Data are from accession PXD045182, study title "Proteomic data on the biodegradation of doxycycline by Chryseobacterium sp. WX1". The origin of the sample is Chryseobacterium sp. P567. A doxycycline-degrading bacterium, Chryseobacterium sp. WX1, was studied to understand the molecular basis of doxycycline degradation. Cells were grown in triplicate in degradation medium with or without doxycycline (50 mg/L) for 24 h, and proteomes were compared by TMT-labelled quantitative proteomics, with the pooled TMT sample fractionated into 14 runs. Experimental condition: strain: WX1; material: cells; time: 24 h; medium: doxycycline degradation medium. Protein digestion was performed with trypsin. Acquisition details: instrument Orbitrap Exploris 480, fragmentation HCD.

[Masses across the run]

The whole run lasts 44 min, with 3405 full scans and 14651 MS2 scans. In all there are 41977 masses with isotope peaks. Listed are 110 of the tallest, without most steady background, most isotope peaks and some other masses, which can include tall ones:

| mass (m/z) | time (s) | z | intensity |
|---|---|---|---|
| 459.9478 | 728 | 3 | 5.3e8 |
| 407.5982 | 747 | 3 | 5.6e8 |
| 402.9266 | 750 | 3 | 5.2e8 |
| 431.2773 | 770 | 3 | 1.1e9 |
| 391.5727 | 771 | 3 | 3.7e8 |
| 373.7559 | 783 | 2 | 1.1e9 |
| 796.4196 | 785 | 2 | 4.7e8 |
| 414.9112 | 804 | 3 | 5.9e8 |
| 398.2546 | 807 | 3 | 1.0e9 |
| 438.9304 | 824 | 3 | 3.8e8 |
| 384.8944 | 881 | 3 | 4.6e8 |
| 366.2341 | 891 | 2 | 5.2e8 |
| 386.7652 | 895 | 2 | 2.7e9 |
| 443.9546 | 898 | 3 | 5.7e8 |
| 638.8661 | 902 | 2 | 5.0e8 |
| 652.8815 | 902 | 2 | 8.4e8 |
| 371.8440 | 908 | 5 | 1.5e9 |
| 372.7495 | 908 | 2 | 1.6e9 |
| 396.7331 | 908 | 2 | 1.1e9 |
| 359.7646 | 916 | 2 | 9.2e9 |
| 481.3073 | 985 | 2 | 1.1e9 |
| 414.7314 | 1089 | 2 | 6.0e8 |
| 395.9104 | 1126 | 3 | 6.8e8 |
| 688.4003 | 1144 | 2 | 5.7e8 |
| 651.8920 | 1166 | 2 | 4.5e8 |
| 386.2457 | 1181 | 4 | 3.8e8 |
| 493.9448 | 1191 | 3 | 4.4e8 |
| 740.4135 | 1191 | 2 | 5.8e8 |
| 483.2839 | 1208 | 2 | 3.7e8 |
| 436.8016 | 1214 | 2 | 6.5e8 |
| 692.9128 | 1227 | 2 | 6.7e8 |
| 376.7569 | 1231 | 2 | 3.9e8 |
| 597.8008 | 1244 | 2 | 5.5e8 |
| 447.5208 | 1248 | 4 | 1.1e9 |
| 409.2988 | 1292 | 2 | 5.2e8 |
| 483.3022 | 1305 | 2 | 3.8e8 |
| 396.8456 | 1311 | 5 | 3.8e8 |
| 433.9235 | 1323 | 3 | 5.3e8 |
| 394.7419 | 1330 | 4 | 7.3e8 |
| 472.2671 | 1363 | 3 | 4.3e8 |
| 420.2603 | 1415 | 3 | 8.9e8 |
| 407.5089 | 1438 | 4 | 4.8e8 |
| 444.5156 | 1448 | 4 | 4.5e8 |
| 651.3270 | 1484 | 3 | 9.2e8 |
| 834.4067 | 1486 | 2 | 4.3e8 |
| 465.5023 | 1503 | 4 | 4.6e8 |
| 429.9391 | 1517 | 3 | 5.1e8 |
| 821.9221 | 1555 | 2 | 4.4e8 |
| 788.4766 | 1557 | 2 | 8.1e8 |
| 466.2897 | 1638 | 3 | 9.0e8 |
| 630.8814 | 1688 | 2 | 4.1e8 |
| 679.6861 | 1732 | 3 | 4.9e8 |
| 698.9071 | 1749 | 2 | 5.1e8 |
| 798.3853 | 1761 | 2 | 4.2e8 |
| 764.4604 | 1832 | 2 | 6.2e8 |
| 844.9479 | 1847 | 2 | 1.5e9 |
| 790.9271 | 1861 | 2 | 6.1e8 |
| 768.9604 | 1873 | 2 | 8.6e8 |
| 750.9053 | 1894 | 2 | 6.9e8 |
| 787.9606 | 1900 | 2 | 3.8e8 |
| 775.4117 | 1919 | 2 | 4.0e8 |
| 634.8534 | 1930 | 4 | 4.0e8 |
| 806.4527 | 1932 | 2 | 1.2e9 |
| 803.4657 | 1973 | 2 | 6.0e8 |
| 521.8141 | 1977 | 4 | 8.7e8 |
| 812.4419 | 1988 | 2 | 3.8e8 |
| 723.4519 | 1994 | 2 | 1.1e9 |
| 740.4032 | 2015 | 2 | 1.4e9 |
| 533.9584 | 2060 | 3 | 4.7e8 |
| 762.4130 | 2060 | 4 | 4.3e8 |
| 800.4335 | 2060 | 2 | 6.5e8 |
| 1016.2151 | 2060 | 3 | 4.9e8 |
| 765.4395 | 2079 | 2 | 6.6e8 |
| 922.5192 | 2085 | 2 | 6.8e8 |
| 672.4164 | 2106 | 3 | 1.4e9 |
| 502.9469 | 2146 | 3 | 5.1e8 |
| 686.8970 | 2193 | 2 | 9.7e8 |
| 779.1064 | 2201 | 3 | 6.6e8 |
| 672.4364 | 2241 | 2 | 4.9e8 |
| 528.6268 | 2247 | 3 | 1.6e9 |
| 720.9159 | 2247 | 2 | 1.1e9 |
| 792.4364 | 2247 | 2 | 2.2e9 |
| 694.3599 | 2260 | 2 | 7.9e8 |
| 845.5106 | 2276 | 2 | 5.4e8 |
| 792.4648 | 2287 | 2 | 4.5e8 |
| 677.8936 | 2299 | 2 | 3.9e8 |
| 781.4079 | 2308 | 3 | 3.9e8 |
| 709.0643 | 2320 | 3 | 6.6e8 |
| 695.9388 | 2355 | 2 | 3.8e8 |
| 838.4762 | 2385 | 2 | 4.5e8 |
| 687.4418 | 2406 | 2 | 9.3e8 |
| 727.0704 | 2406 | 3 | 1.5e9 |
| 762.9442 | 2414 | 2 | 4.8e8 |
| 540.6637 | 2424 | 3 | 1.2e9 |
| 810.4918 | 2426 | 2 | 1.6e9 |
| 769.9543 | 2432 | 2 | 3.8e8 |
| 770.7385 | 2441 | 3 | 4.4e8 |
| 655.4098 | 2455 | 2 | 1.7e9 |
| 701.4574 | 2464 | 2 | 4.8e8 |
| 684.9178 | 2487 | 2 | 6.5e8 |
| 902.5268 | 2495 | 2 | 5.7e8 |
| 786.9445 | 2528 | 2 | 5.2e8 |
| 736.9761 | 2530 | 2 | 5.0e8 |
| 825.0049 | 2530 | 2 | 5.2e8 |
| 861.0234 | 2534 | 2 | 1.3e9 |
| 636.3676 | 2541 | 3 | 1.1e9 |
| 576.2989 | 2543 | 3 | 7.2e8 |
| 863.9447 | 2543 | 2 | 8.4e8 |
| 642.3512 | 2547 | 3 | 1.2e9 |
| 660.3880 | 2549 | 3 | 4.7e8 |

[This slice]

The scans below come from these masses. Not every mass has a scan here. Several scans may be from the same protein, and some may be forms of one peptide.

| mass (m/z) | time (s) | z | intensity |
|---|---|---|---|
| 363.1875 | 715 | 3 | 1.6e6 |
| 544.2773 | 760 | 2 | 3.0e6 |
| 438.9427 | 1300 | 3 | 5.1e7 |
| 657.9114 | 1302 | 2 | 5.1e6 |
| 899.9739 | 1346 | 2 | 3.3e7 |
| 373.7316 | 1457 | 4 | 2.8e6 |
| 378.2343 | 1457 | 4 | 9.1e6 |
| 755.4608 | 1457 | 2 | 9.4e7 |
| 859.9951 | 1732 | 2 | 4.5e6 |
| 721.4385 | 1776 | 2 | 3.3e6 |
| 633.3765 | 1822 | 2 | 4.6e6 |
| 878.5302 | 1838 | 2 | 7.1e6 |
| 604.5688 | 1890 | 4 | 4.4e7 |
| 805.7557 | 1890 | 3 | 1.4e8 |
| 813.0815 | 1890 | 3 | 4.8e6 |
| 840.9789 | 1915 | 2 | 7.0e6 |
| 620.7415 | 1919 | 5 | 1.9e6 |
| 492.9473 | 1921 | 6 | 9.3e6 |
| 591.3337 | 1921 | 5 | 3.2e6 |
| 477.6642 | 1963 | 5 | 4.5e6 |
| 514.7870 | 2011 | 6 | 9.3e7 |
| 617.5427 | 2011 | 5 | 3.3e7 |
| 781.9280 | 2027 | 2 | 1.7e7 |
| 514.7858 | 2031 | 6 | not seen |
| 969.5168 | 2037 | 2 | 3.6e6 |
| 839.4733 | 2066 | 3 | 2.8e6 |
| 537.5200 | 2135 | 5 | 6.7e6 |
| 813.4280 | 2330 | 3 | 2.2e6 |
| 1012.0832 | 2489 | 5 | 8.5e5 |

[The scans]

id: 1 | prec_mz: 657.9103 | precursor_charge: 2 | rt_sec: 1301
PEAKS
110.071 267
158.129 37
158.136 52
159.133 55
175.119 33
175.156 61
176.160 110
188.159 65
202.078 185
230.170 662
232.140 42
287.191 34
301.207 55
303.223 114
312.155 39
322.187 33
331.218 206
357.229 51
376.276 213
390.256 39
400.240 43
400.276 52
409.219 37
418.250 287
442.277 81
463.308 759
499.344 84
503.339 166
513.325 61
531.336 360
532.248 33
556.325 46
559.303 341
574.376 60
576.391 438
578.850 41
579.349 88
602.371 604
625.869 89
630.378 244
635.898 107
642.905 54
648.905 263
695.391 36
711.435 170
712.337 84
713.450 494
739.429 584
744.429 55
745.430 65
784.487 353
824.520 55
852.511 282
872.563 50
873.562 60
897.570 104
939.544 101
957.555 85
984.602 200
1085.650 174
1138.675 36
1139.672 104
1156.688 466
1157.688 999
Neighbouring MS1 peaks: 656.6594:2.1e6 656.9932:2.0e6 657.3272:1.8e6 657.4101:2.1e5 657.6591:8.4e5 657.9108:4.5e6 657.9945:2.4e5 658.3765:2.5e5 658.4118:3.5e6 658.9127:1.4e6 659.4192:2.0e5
Ranking:
  (tmt)-TSLAHISK(tmt) [secure, 99%]
From: Transcriptional regulator (AOB46_07090, A0A0N0ZWS4, Chryseobacterium indologenes)
Assignments:
- 110.071: Imm-H
- 230.170: cleaved tag
- 303.223: a1
- 322.187: internal LAH
- 331.218: b1
- 357.229: y4++
- 376.276: y1
- 390.256: a2
- 400.240: b2-H2O
- 409.219: internal SLAH
- 418.250: b2
- 463.308: y2
- 503.339: a3
- 513.325: b3-H2O
- 531.336: b3
- 574.376: a4
- 576.391: y3
- 602.371: b4
- 648.905: prec-H2O++
- 711.435: a5
- 713.450: y4
- 739.429: b5
- 784.487: y5
- 824.520: a6
- 852.511: b6
- 897.570: y6
- 939.544: b7
- 984.602: y7

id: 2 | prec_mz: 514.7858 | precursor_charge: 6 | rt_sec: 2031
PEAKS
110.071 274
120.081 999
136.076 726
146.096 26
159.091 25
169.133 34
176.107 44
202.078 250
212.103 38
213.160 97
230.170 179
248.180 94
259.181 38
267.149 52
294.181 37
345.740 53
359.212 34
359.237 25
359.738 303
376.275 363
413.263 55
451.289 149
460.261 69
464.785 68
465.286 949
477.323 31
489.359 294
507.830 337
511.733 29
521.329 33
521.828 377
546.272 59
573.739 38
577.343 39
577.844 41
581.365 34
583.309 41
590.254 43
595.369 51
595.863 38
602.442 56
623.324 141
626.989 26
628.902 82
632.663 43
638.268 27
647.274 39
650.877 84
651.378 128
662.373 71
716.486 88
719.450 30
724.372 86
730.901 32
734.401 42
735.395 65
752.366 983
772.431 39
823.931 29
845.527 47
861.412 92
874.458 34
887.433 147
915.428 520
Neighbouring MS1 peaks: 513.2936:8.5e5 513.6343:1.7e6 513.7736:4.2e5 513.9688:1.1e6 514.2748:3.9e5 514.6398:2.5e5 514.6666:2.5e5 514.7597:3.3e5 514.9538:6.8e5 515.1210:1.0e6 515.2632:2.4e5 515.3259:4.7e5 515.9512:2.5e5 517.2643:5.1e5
Ranking:
  (tmt)-MK(tmt)PNIFFTADHHFGHENIIK(tmt) [secure, 99%]
From: Metallophosphoesterase family protein (CRDW_34270, A0ABM8KAI7, Chryseobacterium gambrini)
Assignments:
- 110.071: Imm-H
- 120.081: Imm-F
- 212.103: internal PN
- 230.170: cleaved tag
- 359.738: b2++
- 376.275: y1
- 465.286: b4++
- 489.359: y2
- 521.828: b5++
- 583.309: y13+++
- 602.442: y3
- 662.373: y9++
- 716.486: y4
- 730.901: y10++
- 823.931: y12++
- 845.527: y5
- 874.458: y13++

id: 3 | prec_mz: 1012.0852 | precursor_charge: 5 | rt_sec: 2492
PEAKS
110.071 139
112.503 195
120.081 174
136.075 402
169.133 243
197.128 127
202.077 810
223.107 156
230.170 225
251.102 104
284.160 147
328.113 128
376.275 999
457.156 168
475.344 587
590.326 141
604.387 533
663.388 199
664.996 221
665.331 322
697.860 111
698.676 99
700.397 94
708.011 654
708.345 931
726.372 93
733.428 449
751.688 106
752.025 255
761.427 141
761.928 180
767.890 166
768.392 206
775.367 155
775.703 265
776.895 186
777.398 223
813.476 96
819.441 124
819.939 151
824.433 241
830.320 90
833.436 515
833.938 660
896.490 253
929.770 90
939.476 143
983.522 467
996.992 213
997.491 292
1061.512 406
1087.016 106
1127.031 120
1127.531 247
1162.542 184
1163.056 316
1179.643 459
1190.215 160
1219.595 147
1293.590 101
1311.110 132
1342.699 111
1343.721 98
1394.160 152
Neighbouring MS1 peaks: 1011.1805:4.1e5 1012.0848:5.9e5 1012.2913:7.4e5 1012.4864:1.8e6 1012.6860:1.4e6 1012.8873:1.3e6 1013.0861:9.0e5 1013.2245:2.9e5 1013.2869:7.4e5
Ranking:
  (tmt)-GVWQLYGHSHGTLPDDEMALSFDVGVDC(cam)HNFYPVSYEEVK(tmt) [probable, 90%]
From: Metallophosphoesterase family protein (CRDW_34270, A0ABM8KAI7, Chryseobacterium gambrini)
Assignments:
- 110.071: Imm-H
- 120.081: Imm-F
- 136.075: Imm-Y
- 169.133: internal PV-CO
- 197.128: internal PV
- 223.107: internal SY-CO
- 230.170: cleaved tag
- 251.102: internal SY
- 284.160: internal PVS
- 328.113: internal PDD
- 376.275: y1
- 457.156: internal PDDE
- 475.344: y2
- 590.326: y8++
- 604.387: y3
- 664.996: b16+++
- 665.331: b16+++ M+1
- 697.860: b10++
- 700.397: b4
- 708.011: b17+++
- 708.345: b17+++ M+1
- 726.372: b11++
- 733.428: y4
- 751.688: b18+++
- 752.025: b18+++ M+1
- 767.890: b12-H2O++
- 768.392: b12-H2O++ M+1
- 775.367: b19+++
- 775.703: b19+++ M+1
- 776.895: b12++
- 777.398: b12++ M+1
- 813.476: b5
- 824.433: b13-H2O++
- 833.436: b13++
- 833.938: b13++ M+1
- 896.490: y5
- 939.476: b15++
- 983.522: y6
- 996.992: b16++
- 997.491: b16++ M+1
- 1061.512: b17++
- 1127.031: b18++
- 1127.531: y17-NH3++
- 1162.542: b19++
- 1179.643: y8
- 1342.699: y9
- 1394.160: y22-NH3++

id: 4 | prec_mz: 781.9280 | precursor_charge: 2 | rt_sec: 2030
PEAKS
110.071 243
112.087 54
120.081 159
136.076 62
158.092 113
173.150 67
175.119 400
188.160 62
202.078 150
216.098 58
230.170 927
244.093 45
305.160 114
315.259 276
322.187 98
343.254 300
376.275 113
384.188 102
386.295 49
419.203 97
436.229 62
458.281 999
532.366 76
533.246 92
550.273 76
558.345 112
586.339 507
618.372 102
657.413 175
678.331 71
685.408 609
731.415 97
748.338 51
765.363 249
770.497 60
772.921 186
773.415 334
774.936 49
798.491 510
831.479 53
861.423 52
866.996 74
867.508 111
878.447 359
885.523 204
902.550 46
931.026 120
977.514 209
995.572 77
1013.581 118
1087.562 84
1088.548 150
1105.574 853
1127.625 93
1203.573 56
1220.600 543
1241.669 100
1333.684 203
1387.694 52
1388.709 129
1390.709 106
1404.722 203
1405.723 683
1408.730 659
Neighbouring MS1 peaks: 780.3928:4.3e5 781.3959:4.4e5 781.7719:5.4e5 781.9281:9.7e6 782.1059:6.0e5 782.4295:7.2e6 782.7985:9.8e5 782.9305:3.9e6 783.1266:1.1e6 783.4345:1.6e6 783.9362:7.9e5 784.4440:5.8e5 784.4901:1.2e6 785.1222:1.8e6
Ranking:
  (tmt)-LDQVLSQNNFR [secure, 99%]
From: Uncharacterized protein (EG352_20400, A0A3G5YWW8, Chryseobacterium indologenes)
Assignments:
- 112.087: Imm-R-NH3
- 120.081: Imm-F
- 158.092: y1-NH3
- 175.119: y1
- 216.098: internal SQ
- 230.170: cleaved tag
- 244.093: internal DQ
- 305.160: y2-NH3
- 315.259: a1
- 322.187: y2
- 343.254: b1
- 419.203: y3-NH3
- 436.229: y3
- 458.281: b2
- 533.246: y4-NH3
- 550.273: y4
- 558.345: a3
- 586.339: b3
- 657.413: a4
- 678.331: y5
- 685.408: b4
- 748.338: y6-NH3
- 765.363: y6
- 770.497: a5
- 772.921: prec-H2O++
- 773.415: prec-NH3++
- 798.491: b5
- 861.423: y7-NH3
- 867.508: b6-H2O
- 878.447: y7
- 885.523: b6
- 977.514: y8
- 995.572: b7-H2O
- 1013.581: b7
- 1087.562: y9-H2O
- 1088.548: y9-NH3
- 1105.574: y9
- 1127.625: b8
- 1203.573: y10-NH3
- 1220.600: y10
- 1241.669: b9

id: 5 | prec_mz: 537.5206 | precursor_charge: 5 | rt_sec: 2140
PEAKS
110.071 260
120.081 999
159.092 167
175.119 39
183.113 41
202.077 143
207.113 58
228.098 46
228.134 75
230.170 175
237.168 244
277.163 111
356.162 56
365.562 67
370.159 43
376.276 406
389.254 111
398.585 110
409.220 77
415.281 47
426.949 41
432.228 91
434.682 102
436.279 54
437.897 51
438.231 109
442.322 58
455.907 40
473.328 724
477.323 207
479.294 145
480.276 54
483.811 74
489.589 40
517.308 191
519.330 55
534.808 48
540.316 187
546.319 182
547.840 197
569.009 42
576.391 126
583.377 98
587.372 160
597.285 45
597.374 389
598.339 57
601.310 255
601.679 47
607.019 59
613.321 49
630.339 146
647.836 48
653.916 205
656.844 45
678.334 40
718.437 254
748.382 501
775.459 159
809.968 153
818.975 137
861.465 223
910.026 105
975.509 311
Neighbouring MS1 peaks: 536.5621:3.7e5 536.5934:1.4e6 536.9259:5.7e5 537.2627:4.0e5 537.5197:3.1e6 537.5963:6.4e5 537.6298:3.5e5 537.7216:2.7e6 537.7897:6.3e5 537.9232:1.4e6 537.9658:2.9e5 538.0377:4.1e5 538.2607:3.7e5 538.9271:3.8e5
Ranking:
  (tmt)-K(tmt)LEHAGVIENSISFLNPK(tmt) [secure, 99%]
From: Transcriptional regulator (AOB46_07090, A0A0N0ZWS4, Chryseobacterium indologenes)
Assignments:
- 110.071: Imm-H
- 120.081: Imm-F
- 228.134: internal LN
- 230.170: cleaved tag
- 237.168: y2++
- 365.562: b6+++
- 376.276: y1
- 398.585: b7+++
- 415.281: b3++
- 436.279: b8+++
- 473.328: y2
- 479.294: b9+++
- 483.811: b4++
- 517.308: b10+++
- 519.330: b5++
- 546.319: b11+++
- 547.840: b6++
- 587.372: y3
- 597.374: b7++
- 653.916: b8++
- 718.437: b9++
- 775.459: b10++
- 809.968: b11-H2O++
- 818.975: b11++
- 910.026: b13-H2O++

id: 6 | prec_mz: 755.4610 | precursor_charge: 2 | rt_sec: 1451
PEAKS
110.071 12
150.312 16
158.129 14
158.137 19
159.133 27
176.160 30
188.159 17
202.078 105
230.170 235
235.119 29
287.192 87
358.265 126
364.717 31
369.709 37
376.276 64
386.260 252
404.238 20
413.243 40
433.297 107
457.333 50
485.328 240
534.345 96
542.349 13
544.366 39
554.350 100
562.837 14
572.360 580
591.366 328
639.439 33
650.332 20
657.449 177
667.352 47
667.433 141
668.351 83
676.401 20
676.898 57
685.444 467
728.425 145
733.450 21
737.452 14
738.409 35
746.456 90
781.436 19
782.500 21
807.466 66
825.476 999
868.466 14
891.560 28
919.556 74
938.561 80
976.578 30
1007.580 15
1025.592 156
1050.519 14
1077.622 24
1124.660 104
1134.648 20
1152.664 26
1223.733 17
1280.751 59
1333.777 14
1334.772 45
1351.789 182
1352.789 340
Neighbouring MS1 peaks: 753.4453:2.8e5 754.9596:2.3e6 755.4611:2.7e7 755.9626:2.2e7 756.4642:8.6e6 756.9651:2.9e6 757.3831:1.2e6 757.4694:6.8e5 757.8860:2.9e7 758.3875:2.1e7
Ranking:
  (tmt)-GVVSLPHGTGK(tmt) [secure, 99%]
From: Large ribosomal subunit protein uL1 (rplA, A0A1Z3W5K2, Chryseobacterium indologenes)
Assignments:
- 110.071: Imm-H
- 230.170: cleaved tag
- 235.119: internal PH
- 287.192: b1
- 358.265: a2
- 364.717: y5++
- 376.276: y1
- 386.260: b2
- 404.238: y6-H2O++
- 413.243: y6++
- 433.297: y2
- 457.333: a3
- 485.328: b3
- 534.345: y3
- 544.366: a4
- 554.350: b4-H2O
- 562.837: y9++
- 572.360: b4
- 591.366: y4
- 657.449: a5
- 667.433: b5-H2O
- 685.444: b5
- 728.425: y5
- 746.456: prec-H2O++
- 782.500: b6
- 807.466: y6-H2O
- 825.476: y6
- 891.560: a7
- 919.556: b7
- 938.561: y7
- 976.578: b8
- 1007.580: y8-H2O
- 1025.592: y8
- 1077.622: b9
- 1124.660: y9
- 1134.648: b10
- 1223.733: y10

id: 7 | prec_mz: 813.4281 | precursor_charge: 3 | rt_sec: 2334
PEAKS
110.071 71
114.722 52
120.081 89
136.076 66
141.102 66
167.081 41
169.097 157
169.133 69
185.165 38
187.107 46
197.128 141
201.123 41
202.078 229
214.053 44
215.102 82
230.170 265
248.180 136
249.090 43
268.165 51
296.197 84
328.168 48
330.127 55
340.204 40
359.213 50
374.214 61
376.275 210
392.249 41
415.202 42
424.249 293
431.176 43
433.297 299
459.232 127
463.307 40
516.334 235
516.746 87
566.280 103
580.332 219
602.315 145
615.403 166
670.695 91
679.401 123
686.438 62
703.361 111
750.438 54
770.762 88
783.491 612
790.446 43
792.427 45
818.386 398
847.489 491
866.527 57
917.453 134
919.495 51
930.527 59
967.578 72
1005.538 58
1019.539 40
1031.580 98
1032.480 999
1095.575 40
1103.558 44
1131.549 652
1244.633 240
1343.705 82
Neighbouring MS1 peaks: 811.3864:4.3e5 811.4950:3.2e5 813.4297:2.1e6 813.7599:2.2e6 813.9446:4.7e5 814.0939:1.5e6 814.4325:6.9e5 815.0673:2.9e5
Ranking:
  (tmt)-EGWTDVDVIVTM(ox)PAVM(ox)GK(tmt) [secure, 99%]
From: Large ribosomal subunit protein uL1 (rplA, A0A1Z3W5K2, Chryseobacterium indologenes)
Assignments:
- 141.102: internal PA-CO
- 169.097: internal PA
- 187.107: internal DV-CO
- 201.123: internal VT
- 215.102: internal DV
- 230.170: cleaved tag
- 249.090: internal TM(ox)
- 268.165: internal PAV
- 330.127: internal DVD
- 340.204: y4++
- 359.213: b1
- 376.275: y1
- 392.249: y6-CH4SO++
- 415.202: internal M(ox)PAV
- 424.249: y6++
- 431.176: internal TDVD
- 433.297: y2
- 516.334: y3-CH4SO
- 580.332: y3
- 602.315: b3
- 615.403: y4-CH4SO
- 679.401: y4
- 686.438: y5-CH4SO
- 703.361: b4
- 750.438: y5
- 783.491: y6-CH4SO
- 818.386: b5
- 847.489: y6
- 917.453: b6
- 930.527: y7-CH4SO
- 1031.580: y8-CH4SO
- 1032.480: b7
- 1095.575: y8
- 1103.558: a8
- 1131.549: b8
- 1244.633: b9
- 1343.705: b10

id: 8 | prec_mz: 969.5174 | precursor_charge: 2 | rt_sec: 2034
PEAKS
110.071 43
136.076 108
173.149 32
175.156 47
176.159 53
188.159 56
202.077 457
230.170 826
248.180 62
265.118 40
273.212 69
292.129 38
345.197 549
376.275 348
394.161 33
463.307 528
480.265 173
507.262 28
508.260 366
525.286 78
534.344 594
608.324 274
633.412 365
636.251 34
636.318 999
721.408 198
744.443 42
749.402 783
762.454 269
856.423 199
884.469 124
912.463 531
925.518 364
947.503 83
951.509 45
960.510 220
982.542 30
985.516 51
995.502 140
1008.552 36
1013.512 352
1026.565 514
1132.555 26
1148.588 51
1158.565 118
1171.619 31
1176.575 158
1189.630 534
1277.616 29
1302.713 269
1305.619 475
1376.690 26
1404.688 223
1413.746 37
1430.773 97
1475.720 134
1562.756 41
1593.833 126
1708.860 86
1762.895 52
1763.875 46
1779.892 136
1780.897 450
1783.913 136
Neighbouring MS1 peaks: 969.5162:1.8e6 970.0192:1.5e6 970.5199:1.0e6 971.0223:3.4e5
Ranking: unassigned

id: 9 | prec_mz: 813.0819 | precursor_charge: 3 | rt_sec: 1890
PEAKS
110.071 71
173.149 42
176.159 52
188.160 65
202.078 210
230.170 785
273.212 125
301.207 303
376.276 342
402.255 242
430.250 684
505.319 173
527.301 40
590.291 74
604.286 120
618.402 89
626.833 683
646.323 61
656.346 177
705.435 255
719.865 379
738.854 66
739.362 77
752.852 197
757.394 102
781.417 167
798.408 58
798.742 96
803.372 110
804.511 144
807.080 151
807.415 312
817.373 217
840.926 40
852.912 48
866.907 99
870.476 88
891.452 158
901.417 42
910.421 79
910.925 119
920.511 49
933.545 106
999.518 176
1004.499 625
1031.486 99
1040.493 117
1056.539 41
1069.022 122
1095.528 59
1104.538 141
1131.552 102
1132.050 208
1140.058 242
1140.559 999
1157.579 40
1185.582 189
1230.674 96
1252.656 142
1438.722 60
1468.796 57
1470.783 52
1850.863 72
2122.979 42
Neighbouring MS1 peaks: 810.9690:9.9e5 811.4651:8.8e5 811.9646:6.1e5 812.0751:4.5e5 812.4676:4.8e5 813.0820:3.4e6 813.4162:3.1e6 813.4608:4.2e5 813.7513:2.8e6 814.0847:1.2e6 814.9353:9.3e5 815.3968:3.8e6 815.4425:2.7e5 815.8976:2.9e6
Ranking: unidentified

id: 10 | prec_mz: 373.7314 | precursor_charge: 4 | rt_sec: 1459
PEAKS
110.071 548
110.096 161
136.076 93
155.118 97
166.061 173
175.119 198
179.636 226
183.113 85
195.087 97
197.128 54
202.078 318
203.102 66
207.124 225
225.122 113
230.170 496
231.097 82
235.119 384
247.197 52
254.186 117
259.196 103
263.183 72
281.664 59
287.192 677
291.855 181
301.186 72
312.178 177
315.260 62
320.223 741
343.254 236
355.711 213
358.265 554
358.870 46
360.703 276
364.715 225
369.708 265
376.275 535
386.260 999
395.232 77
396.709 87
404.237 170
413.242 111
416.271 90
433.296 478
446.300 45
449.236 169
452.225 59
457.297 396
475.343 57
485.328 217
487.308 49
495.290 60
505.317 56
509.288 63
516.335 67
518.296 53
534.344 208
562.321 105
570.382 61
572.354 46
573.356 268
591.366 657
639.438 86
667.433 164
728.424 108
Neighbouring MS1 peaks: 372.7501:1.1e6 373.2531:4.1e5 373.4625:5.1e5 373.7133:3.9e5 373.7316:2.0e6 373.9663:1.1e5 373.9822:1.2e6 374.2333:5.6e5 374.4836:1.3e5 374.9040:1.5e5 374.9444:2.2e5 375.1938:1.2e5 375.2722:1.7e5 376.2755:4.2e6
Relative to scan 6, this peptide measures about 18.01 Da lighter. The peaks in common include that scan's b3, y1, y2, y3, y4, y5, y5++ and y6++. Moved by the same mass: scan 6's b5 to 667.433.
Ranking:
  (tmt)-GVVS(-h2o)LPHGTGK(tmt) [favoured, 70%]
From: Large ribosomal subunit protein uL1 (rplA, A0A1Z3W5K2, Chryseobacterium indologenes), if the peptide is right
Assignments:
- 110.071: Imm-H
- 155.118: internal S(-h2o)L-CO
- 183.113: internal S(-h2o)L
- 195.087: internal HG
- 207.124: internal PH-CO
- 230.170: cleaved tag
- 235.119: internal PH
- 259.196: a1
- 287.192: b1
- 355.711: y5-H2O++
- 358.265: a2
- 364.715: y5++
- 376.275: y1
- 386.260: b2
- 404.237: y6-H2O++
- 413.242: y6++
- 416.271: y2-NH3
- 433.296: y2
- 485.328: b3
- 495.290: y8-H2O++
- 516.335: y3-H2O
- 534.344: y3
- 573.356: y4-H2O
- 591.366: y4
- 639.438: a5
- 667.433: b5
- 728.424: y5

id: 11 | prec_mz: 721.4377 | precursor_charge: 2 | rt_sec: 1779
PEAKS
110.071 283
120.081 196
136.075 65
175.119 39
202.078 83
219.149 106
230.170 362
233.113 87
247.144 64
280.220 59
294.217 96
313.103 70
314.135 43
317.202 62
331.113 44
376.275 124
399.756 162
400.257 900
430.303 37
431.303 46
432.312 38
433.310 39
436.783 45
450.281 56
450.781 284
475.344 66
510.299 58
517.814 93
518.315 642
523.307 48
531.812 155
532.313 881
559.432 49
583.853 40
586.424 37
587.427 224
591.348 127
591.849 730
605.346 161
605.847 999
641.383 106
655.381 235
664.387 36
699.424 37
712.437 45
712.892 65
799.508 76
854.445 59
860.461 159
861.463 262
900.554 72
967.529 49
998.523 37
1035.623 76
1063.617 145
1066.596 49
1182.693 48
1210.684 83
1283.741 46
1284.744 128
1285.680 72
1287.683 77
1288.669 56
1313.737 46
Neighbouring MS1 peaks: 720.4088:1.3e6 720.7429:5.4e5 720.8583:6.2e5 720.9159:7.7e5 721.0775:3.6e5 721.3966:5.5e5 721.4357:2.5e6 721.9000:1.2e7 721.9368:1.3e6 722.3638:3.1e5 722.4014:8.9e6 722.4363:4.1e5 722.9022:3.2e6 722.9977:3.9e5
Ranking:
  (tmt)-SFTSTTIVK(tmt) [probable, 90%]
From: Tricorn protease homolog (EU348_13715, A0A411DP80, Chryseobacterium indologenes)
Assignments:
- 120.081: Imm-F
- 230.170: cleaved tag
- 317.202: b1
- 376.275: y1
- 475.344: y2
- 712.437: prec-H2O++
- 854.445: b6
- 967.529: b7
- 1066.596: b8

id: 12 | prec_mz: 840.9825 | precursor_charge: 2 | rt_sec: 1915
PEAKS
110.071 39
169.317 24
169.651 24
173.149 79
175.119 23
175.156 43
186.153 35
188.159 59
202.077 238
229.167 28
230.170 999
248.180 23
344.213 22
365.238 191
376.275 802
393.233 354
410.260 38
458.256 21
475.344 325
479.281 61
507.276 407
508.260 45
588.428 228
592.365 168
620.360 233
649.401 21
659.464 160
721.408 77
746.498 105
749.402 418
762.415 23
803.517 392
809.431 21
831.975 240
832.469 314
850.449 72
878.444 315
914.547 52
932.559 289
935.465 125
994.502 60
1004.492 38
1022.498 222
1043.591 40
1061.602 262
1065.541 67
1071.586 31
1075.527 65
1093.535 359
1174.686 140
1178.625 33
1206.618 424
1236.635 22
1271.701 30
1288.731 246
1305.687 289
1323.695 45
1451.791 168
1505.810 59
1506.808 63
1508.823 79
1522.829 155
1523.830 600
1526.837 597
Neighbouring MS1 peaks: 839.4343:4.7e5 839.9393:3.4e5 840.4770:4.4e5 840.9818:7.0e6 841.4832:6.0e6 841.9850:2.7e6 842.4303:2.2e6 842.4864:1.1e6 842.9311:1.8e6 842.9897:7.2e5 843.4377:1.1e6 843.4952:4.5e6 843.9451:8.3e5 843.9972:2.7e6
Ranking:
  (tmt)-YNLEEGSALVK(tmt) [secure, 99%]
From: Large ribosomal subunit protein uL1 (rplA, A0A1Z3W5K2, Chryseobacterium indologenes)
Assignments:
- 230.170: cleaved tag
- 365.238: a1
- 376.275: y1
- 393.233: b1
- 475.344: y2
- 479.281: a2
- 507.276: b2
- 588.428: y3
- 592.365: a3
- 620.360: b3
- 659.464: y4
- 721.408: a4
- 746.498: y5
- 749.402: b4
- 803.517: y6
- 831.975: prec-H2O++
- 832.469: prec-NH3++
- 850.449: a5
- 878.444: b5
- 914.547: y7-H2O
- 932.559: y7
- 935.465: b6
- 994.502: a7
- 1004.492: b7-H2O
- 1022.498: b7
- 1043.591: y8-H2O
- 1061.602: y8
- 1065.541: a8
- 1075.527: b8-H2O
- 1093.535: b8
- 1174.686: y9
- 1178.625: a9
- 1206.618: b9
- 1271.701: y10-NH3
- 1288.731: y10
- 1305.687: b10

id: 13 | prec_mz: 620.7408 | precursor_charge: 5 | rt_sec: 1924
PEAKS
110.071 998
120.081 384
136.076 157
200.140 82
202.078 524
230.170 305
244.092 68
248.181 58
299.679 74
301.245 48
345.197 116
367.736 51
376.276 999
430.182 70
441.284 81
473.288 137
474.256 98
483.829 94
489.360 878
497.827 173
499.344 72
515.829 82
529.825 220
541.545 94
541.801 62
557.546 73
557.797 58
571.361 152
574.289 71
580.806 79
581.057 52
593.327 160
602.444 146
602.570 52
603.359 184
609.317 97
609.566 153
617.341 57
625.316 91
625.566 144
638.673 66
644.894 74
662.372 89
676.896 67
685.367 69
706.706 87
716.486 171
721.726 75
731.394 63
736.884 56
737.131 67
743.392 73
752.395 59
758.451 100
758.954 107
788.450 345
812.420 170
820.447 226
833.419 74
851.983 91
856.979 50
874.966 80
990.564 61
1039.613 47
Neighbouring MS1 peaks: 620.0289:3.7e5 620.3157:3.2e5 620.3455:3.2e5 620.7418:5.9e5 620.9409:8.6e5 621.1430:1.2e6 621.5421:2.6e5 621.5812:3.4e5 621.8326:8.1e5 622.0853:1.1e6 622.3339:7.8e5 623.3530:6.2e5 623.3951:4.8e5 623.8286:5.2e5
Compared with scan 2, the neutral mass is about 16.00 Da heavier. Recurring here: scan 2's y1, y2, y3, y4 and y9++. Moved by the same mass, divided by the ion's charge: that scan's b2++ to 367.736, b4++ to 473.288, b5++ to 529.825.
Ranking:
  (tmt)-M(ox)K(tmt)PNIFFTADHHFGHENIIK(tmt) [secure, 99%]
From: Metallophosphoesterase family protein (CRDW_34270, A0ABM8KAI7, Chryseobacterium gambrini)
Assignments:
- 110.071: Imm-H
- 120.081: Imm-F
- 230.170: cleaved tag
- 244.092: internal EN
- 367.736: b2++
- 376.276: y1
- 473.288: b4++
- 489.360: y2
- 529.825: b5++
- 602.444: y3
- 603.359: b6++
- 617.341: prec-NH3^5
- 638.673: b12+++
- 662.372: y9++
- 676.896: b7++
- 706.706: b14+++
- 716.486: y4
- 752.395: b15+++
- 820.447: b10++
- 833.419: b17+++
- 1039.613: y7

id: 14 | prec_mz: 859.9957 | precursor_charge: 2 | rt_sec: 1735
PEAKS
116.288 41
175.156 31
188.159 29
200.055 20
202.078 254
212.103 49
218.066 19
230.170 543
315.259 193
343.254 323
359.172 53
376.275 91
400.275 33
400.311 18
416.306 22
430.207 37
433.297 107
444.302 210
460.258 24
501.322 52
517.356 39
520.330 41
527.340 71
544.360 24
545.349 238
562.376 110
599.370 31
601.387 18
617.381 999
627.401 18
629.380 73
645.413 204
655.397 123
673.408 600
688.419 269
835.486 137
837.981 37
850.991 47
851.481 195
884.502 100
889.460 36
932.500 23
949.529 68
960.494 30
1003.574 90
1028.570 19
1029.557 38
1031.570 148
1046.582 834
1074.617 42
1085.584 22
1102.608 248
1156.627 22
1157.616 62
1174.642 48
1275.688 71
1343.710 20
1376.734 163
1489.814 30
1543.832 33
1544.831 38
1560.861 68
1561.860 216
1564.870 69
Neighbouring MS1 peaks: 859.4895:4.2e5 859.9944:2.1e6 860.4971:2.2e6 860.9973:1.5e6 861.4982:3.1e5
Ranking:
  (tmt)-ITTQPNFAPSGK(tmt) [secure, 99%]
From: Tricorn protease homolog (EU348_13715, A0A411DP80, Chryseobacterium indologenes)
Assignments:
- 212.103: internal PN
- 230.170: cleaved tag
- 315.259: a1
- 343.254: b1
- 359.172: internal PNF
- 376.275: y1
- 416.306: a2
- 430.207: internal PNFA
- 433.297: y2
- 444.302: b2
- 517.356: a3
- 520.330: y3
- 527.340: b3-H2O
- 545.349: b3
- 599.370: y4-H2O
- 617.381: y4
- 645.413: a4
- 655.397: b4-H2O
- 673.408: b4
- 688.419: y5
- 835.486: y6
- 850.991: prec-H2O++
- 851.481: prec-NH3++
- 884.502: b6
- 932.500: y7-NH3
- 949.529: y7
- 1003.574: a7
- 1028.570: y8-H2O
- 1029.557: y8-NH3
- 1031.570: b7
- 1046.582: y8
- 1074.617: a8
- 1085.584: b8-NH3
- 1102.608: b8
- 1156.627: y9-H2O
- 1157.616: y9-NH3
- 1174.642: y9
- 1275.688: y10
- 1343.710: b11
- 1376.734: y11

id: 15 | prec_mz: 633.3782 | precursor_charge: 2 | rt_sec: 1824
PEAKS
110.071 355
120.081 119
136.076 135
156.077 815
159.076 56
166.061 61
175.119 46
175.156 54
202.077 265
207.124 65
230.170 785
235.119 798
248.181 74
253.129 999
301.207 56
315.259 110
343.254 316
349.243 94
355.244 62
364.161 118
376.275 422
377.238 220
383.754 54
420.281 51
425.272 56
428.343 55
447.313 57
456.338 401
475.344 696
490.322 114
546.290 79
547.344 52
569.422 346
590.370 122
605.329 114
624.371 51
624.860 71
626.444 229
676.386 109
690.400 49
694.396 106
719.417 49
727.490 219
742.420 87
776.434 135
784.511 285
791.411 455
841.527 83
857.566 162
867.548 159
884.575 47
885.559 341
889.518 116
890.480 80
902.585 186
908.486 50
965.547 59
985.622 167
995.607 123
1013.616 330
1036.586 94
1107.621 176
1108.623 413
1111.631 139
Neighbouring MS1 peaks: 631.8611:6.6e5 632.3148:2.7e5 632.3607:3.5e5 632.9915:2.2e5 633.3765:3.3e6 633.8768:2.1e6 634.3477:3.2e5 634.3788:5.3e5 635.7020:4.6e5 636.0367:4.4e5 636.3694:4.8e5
Ranking:
  (tmt)-IFADDVK(tmt) [probable, 90%]
  (tmt)-LFADDVK(tmt) [outside chance, 5%]
Leucine and isoleucine cannot be told apart here.
From: Fe-S cluster assembly protein SufD (sufD, A0A411DU65, Chryseobacterium indologenes)
Assignments (best match):
- 120.081: Imm-F
- 230.170: cleaved tag
- 315.259: a1
- 343.254: b1
- 376.275: y1
- 475.344: y2
- 490.322: b2
- 590.370: y3
- 624.371: prec-H2O++
- 624.860: prec-NH3++
- 676.386: b4
- 776.434: y5
- 791.411: b5
- 890.480: b6

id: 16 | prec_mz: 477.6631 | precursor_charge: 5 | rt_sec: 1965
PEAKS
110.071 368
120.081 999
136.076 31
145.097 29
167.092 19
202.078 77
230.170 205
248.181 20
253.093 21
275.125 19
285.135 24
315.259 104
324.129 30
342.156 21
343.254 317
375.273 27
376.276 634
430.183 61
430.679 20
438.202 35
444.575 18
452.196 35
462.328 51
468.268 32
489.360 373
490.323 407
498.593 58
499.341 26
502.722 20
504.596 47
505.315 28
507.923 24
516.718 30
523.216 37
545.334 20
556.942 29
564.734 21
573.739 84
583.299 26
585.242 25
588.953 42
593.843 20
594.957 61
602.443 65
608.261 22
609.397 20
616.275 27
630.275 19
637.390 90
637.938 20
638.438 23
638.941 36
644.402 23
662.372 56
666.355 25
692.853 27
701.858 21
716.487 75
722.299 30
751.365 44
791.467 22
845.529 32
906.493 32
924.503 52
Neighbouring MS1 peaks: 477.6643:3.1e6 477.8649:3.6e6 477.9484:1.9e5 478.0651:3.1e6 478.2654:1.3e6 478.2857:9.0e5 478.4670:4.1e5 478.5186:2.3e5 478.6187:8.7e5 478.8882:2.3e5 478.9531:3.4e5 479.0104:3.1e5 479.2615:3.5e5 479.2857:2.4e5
Relative to scan 2, the neutral mass is about 699.39 Da lighter. Shared peaks include that scan's y1, y2, y3, y4, y5 and y9++.
Ranking:
  (tmt)-IFFTADHHFGHENIIK(tmt) [secure, 99%]
From: Metallophosphoesterase family protein (CRDW_34270, A0ABM8KAI7, Chryseobacterium gambrini)
Assignments:
- 110.071: Imm-H
- 120.081: Imm-F
- 230.170: cleaved tag
- 253.093: internal DH
- 275.125: internal HH
- 285.135: internal HF
- 315.259: a1
- 324.129: internal ADH
- 342.156: internal HFG
- 343.254: b1
- 376.276: y1
- 462.328: a2
- 489.360: y2
- 490.323: b2
- 556.942: b12+++
- 593.843: y8++
- 594.957: b13+++
- 602.443: y3
- 609.397: a3
- 637.390: b3
- 662.372: y9++
- 692.853: b10-H2O++
- 701.858: b10++
- 716.487: y4
- 791.467: b5-H2O
- 845.529: y5
- 906.493: b6-H2O
- 924.503: b6

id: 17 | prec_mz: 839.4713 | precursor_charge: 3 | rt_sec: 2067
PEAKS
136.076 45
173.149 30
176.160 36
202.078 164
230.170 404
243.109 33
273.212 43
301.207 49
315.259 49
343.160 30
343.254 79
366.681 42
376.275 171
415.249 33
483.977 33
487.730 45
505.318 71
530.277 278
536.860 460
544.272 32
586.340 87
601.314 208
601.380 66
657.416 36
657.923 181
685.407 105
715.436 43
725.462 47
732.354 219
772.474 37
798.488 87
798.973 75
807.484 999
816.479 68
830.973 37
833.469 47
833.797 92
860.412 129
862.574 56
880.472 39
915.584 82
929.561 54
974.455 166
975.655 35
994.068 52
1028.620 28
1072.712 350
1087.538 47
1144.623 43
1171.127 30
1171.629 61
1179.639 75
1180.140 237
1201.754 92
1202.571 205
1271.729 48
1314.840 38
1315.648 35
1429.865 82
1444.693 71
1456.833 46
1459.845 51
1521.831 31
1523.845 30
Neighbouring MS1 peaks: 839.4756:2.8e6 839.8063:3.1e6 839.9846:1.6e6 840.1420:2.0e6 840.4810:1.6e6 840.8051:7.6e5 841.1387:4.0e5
Ranking:
  (tmt)-ANDAMQNIDIEPLK(tmt)EK(tmt) [secure, 99%]
From: Fe-S cluster assembly protein SufD (sufD, A0A411DU65, Chryseobacterium indologenes)
Assignments:
- 230.170: cleaved tag
- 243.109: internal QN
- 273.212: a1
- 301.207: b1
- 343.160: internal NID
- 376.275: y1
- 415.249: b2
- 505.318: y2
- 530.277: b3
- 536.860: y5++
- 601.314: b4
- 601.380: y6++
- 657.923: y7++
- 715.436: y8++
- 732.354: b5
- 833.469: prec-H2O+++
- 833.797: prec-NH3+++
- 860.412: b6
- 862.574: y3
- 974.455: b7
- 975.655: y4
- 994.068: y13++
- 1072.712: y5
- 1087.538: b8
- 1201.754: y6
- 1202.571: b9
- 1314.840: y7
- 1315.648: b10
- 1429.865: y8
- 1444.693: b11

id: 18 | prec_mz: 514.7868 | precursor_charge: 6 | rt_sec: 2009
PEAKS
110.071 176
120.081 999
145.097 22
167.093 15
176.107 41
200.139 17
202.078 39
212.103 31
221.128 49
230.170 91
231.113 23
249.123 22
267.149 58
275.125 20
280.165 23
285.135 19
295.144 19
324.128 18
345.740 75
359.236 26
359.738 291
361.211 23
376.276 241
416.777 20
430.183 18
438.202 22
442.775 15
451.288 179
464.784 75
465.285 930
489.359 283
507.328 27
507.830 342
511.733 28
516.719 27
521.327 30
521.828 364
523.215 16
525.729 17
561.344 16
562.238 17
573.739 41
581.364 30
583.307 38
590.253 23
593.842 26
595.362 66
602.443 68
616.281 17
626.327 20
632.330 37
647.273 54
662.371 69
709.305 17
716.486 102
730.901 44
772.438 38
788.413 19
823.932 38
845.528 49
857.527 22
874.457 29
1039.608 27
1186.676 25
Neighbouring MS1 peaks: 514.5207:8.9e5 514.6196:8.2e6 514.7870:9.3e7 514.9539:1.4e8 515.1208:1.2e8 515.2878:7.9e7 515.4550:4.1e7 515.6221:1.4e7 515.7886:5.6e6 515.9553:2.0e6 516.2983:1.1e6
The same precursor as scan 2 and at about the same time. Shared peaks include scan 2's y3, y4, y5, y9++, y10++, y12++, y13++ and y13+++.
Ranking:
  (tmt)-MK(tmt)PNIFFTADHHFGHENIIK(tmt) [secure, 99%]
From: Metallophosphoesterase family protein (CRDW_34270, A0ABM8KAI7, Chryseobacterium gambrini)
Assignments:
- 110.071: Imm-H
- 120.081: Imm-F
- 212.103: internal PN
- 221.128: internal FT-CO
- 230.170: cleaved tag
- 231.113: internal FT-H2O
- 249.123: internal FT
- 267.149: internal FF-CO
- 275.125: internal HH
- 285.135: internal HF
- 295.144: internal FF
- 324.128: internal ADH
- 359.738: b2++
- 361.211: b1
- 376.276: y1
- 465.285: b4++
- 489.359: y2
- 521.828: b5++
- 583.307: y13+++
- 593.842: y8++
- 595.362: b6++
- 602.443: y3
- 632.330: y14+++
- 662.371: y9++
- 716.486: y4
- 730.901: y10++
- 788.413: y11++
- 823.932: y12++
- 845.528: y5
- 874.457: y13++
- 1039.608: y7
- 1186.676: y8

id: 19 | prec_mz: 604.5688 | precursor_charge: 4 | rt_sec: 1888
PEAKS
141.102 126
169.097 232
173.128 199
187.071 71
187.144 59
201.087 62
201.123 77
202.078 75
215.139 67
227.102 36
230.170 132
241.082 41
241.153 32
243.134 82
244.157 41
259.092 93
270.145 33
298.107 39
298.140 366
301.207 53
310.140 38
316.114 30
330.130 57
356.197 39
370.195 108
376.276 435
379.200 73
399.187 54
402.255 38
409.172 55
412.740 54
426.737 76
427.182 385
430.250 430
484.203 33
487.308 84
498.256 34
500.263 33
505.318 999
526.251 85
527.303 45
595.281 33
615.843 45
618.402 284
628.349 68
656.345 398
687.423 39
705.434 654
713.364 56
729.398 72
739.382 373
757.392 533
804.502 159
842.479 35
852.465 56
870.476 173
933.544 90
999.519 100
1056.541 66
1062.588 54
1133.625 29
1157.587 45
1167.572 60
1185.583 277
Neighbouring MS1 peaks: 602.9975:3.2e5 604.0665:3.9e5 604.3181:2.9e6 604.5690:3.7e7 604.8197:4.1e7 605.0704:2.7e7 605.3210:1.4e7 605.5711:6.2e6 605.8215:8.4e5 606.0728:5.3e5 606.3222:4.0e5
Ranking:
  (tmt)-AEPETLEGEPAEEVSIEK(tmt) [secure, 99%]
From: Uncharacterized protein (EG352_18925, A0A1Z3W825, Chryseobacterium indologenes)
Assignments:
- 141.102: internal PA-CO
- 169.097: internal PA
- 173.128: internal SI-CO
- 187.071: internal EG
- 187.144: internal TL-CO
- 201.087: internal AE
- 201.123: internal SI
- 215.139: internal TL
- 227.102: internal EP
- 230.170: cleaved tag
- 241.082: internal EE-H2O
- 243.134: internal LE
- 244.157: y2-H2O++
- 259.092: internal EE
- 298.140: internal EPA
- 301.207: b1
- 316.114: internal EGE
- 330.130: internal AEE
- 376.276: y1
- 402.255: a2
- 427.182: internal EPAE
- 430.250: b2
- 487.308: y2-H2O
- 505.318: y2
- 526.251: internal PAEEV
- 527.303: b3
- 615.843: y9++
- 618.402: y3
- 628.349: a4
- 656.345: b4
- 687.423: y4-H2O
- 705.434: y4
- 729.398: a5
- 739.382: b5-H2O
- 757.392: b5
- 804.502: y5
- 842.479: a6
- 852.465: b6-H2O
- 870.476: b6
- 933.544: y6
- 999.519: b7
- 1056.541: b8
- 1062.588: y7
- 1133.625: y8
- 1157.587: a9
- 1167.572: b9-H2O
- 1185.583: b9

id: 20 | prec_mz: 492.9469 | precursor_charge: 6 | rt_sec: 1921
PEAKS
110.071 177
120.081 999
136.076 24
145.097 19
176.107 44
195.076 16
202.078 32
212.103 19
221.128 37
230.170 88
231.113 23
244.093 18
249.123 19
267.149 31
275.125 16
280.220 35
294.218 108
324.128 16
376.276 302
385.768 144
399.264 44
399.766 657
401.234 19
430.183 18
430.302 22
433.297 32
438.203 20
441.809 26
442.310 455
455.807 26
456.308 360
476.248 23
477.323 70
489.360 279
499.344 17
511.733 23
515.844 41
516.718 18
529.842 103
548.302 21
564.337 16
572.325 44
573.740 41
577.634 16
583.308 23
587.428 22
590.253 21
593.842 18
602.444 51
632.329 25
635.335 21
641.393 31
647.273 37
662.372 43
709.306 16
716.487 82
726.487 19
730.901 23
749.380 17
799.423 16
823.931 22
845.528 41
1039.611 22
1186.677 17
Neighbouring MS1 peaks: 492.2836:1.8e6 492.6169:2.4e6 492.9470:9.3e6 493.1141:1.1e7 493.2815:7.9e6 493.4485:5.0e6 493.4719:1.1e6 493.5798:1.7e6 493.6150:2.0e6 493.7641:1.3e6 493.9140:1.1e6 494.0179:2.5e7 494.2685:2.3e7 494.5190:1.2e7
Compared with scan 2, this peptide measures about 131.03 Da lighter. Recurring here: scan 2's y2, y3, y4, y5, y9++, y10++, y12++ and y13+++. Moved by the same mass, divided by the ion's charge: scan 2's b2++ to 294.218 (b1++ here), b4++ to 399.766 (b3++ here), b5++ to 456.308 (b4++ here).
Ranking:
  (tmt)-K(tmt)PNIFFTADHHFGHENIIK(tmt) [secure, 99%]
From: Metallophosphoesterase family protein (CRDW_34270, A0ABM8KAI7, Chryseobacterium gambrini)
Assignments:
- 110.071: Imm-H
- 120.081: Imm-F
- 212.103: internal PN
- 221.128: internal FT-CO
- 230.170: cleaved tag
- 231.113: internal FT-H2O
- 244.093: internal EN
- 249.123: internal FT
- 275.125: internal HH
- 294.218: b1++
- 324.128: internal ADH
- 376.276: y1
- 399.766: b3++
- 456.308: b4++
- 489.360: y2
- 529.842: b5++
- 583.308: y13+++
- 587.428: b1
- 593.842: y8++
- 602.444: y3
- 632.329: y14+++
- 662.372: y9++
- 716.487: y4
- 730.901: y10++
- 823.931: y12++
- 845.528: y5
- 1039.611: y7
- 1186.677: y8

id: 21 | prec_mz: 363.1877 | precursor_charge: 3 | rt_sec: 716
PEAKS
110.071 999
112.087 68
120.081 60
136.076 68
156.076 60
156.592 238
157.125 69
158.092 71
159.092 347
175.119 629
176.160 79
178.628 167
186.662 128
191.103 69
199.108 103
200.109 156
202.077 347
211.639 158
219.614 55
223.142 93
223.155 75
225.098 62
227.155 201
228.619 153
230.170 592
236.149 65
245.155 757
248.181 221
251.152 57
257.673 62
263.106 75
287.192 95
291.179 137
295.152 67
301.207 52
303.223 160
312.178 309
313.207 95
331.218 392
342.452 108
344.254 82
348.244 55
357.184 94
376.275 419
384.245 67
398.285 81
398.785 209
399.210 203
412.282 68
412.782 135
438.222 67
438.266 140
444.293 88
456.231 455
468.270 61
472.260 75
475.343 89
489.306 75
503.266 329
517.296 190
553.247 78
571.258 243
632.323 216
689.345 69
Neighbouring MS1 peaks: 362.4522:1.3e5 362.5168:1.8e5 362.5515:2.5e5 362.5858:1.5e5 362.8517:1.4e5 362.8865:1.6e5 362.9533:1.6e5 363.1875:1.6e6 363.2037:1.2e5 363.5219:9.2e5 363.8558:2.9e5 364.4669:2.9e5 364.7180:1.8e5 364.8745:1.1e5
Ranking:
  (tmt)-TWN(deam)GSHR [secure, 99%]
From: Metallophosphoesterase family protein (CRDW_34270, A0ABM8KAI7, Chryseobacterium gambrini)
Assignments:
- 110.071: Imm-H
- 112.087: Imm-R-NH3
- 156.592: y2++
- 158.092: y1-NH3
- 159.092: Imm-W
- 175.119: y1
- 191.103: y3-H2O++
- 200.109: y3++
- 219.614: y4-H2O++
- 225.098: internal SH
- 228.619: y4++
- 230.170: cleaved tag
- 295.152: y2-NH3
- 303.223: a1
- 312.178: y2
- 331.218: b1
- 357.184: prec-H2O+++
- 399.210: y3
- 438.222: y4-H2O
- 456.231: y4
- 489.306: a2
- 517.296: b2
- 553.247: y5-H2O
- 571.258: y5
- 632.323: b3
- 689.345: b4

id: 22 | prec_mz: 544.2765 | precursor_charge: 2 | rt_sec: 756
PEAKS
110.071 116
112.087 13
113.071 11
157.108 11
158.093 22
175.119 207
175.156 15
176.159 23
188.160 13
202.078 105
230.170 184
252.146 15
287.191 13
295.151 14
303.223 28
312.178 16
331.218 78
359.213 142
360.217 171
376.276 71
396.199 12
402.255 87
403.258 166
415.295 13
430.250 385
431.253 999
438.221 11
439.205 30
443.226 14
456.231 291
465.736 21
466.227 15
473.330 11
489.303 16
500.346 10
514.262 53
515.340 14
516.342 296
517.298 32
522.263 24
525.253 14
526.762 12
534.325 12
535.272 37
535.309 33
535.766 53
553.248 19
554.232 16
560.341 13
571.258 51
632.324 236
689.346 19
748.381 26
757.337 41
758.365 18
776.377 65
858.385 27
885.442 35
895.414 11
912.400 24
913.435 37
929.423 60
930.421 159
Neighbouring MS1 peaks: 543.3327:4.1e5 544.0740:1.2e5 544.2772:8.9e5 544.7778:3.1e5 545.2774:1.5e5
The same neutral mass as scan 21, at another charge. The peaks in common include that scan's b1, b2, b3, b4, y1, y2, y4 and y5.
Ranking:
  (tmt)-TWN(deam)GSHR [secure, 99%]
From: Metallophosphoesterase family protein (CRDW_34270, A0ABM8KAI7, Chryseobacterium gambrini)
Assignments:
- 110.071: Imm-H
- 112.087: Imm-R-NH3
- 157.108: y1-H2O
- 158.093: y1-NH3
- 175.119: y1
- 230.170: cleaved tag
- 295.151: y2-NH3
- 303.223: a1
- 312.178: y2
- 331.218: b1
- 438.221: y4-H2O
- 439.205: y4-NH3
- 456.231: y4
- 489.303: a2
- 517.298: b2
- 535.272: prec-H2O++
- 535.766: prec-NH3++
- 553.248: y5-H2O
- 554.232: y5-NH3
- 571.258: y5
- 632.324: b3
- 689.346: b4
- 748.381: a5
- 757.337: y6
- 758.365: b5-H2O
- 776.377: b5
- 885.442: a6
- 913.435: b6

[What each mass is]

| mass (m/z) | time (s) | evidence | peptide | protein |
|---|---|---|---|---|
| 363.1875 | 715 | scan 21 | (tmt)-TWN(deam)GSHR | Metallophosphoesterase family protein (A0ABM8KAI7) |
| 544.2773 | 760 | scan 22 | (tmt)-TWN(deam)GSHR | Metallophosphoesterase family protein (A0ABM8KAI7) |
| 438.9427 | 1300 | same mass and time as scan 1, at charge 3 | (tmt)-TSLAHISK(tmt) | Transcriptional regulator (A0A0N0ZWS4) |
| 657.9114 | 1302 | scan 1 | (tmt)-TSLAHISK(tmt) | Transcriptional regulator (A0A0N0ZWS4) |
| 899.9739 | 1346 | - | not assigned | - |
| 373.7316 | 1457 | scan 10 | (tmt)-GVVS(-h2o)LPHGTGK(tmt) (uncertain) | rplA, if the peptide is right |
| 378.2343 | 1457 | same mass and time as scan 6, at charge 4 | (tmt)-GVVSLPHGTGK(tmt) | rplA |
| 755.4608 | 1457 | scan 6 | (tmt)-GVVSLPHGTGK(tmt) | rplA |
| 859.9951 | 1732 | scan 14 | (tmt)-ITTQPNFAPSGK(tmt) | Tricorn protease homolog (A0A411DP80) |
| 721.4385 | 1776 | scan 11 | (tmt)-SFTSTTIVK(tmt) | Tricorn protease homolog (A0A411DP80) |
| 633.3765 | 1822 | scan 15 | (tmt)-IFADDVK(tmt) | sufD |
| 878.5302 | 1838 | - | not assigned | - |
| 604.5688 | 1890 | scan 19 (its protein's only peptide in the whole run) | (tmt)-AEPETLEGEPAEEVSIEK(tmt) | Uncharacterized protein (A0A1Z3W825) (rests on one peptide) |
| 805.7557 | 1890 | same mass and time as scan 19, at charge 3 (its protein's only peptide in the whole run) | (tmt)-AEPETLEGEPAEEVSIEK(tmt) | Uncharacterized protein (A0A1Z3W825) (rests on one peptide) |
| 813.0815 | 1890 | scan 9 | not assigned | - |
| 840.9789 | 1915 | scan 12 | (tmt)-YNLEEGSALVK(tmt) | rplA |
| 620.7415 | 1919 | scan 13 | (tmt)-M(ox)K(tmt)PNIFFTADHHFGHENIIK(tmt) | Metallophosphoesterase family protein (A0ABM8KAI7) |
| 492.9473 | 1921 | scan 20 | (tmt)-K(tmt)PNIFFTADHHFGHENIIK(tmt) | Metallophosphoesterase family protein (A0ABM8KAI7) |
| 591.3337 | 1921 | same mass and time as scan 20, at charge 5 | (tmt)-K(tmt)PNIFFTADHHFGHENIIK(tmt) | Metallophosphoesterase family protein (A0ABM8KAI7) |
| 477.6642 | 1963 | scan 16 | (tmt)-IFFTADHHFGHENIIK(tmt) | Metallophosphoesterase family protein (A0ABM8KAI7) |
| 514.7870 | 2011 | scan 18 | (tmt)-MK(tmt)PNIFFTADHHFGHENIIK(tmt) | Metallophosphoesterase family protein (A0ABM8KAI7) |
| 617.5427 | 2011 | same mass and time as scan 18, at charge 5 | (tmt)-MK(tmt)PNIFFTADHHFGHENIIK(tmt) | Metallophosphoesterase family protein (A0ABM8KAI7) |
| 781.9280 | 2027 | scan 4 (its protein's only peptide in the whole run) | (tmt)-LDQVLSQNNFR | Uncharacterized protein (A0A3G5YWW8) (rests on one peptide) |
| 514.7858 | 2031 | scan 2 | (tmt)-MK(tmt)PNIFFTADHHFGHENIIK(tmt) | Metallophosphoesterase family protein (A0ABM8KAI7) |
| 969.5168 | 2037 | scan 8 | not assigned | - |
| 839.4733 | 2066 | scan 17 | (tmt)-ANDAMQNIDIEPLK(tmt)EK(tmt) | sufD |
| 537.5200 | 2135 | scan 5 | (tmt)-K(tmt)LEHAGVIENSISFLNPK(tmt) | Transcriptional regulator (A0A0N0ZWS4) |
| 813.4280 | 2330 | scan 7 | (tmt)-EGWTDVDVIVTM(ox)PAVM(ox)GK(tmt) | rplA |
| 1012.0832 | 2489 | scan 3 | (tmt)-GVWQLYGHSHGTLPDDEMALSFDVGVDC(cam)HNFYPVSYEEVK(tmt) | Metallophosphoesterase family protein (A0ABM8KAI7) |

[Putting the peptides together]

- Scans 1 and 5: 2 peptides of Transcriptional regulator (AOB46_07090, A0A0N0ZWS4, Chryseobacterium indologenes). These scans cover residues 28-35 and 50-67 of its 156 residues.
- Scans 2, 3, 13, 16, 18, 20, 21 and 22: 5 peptides of Metallophosphoesterase family protein (CRDW_34270, A0ABM8KAI7, Chryseobacterium gambrini). These scans cover residues 1-20 and 125-171 of its 187 residues.
- Scans 6, 7 and 12: 3 peptides of Large ribosomal subunit protein uL1 (rplA, A0A1Z3W5K2, Chryseobacterium indologenes). These scans cover residues 21-31, 61-71 and 106-123 of its 230 residues. Scan 10 may belong here too.
- Scans 11 and 14: 2 peptides of Tricorn protease homolog (EU348_13715, A0A411DP80, Chryseobacterium indologenes). These scans cover residues 421-429 and 939-950 of its 1056 residues.
- Scans 15 and 17: 2 peptides of Fe-S cluster assembly protein SufD (sufD, A0A411DU65, Chryseobacterium indologenes). These scans cover residues 362-368 and 405-420 of its 435 residues.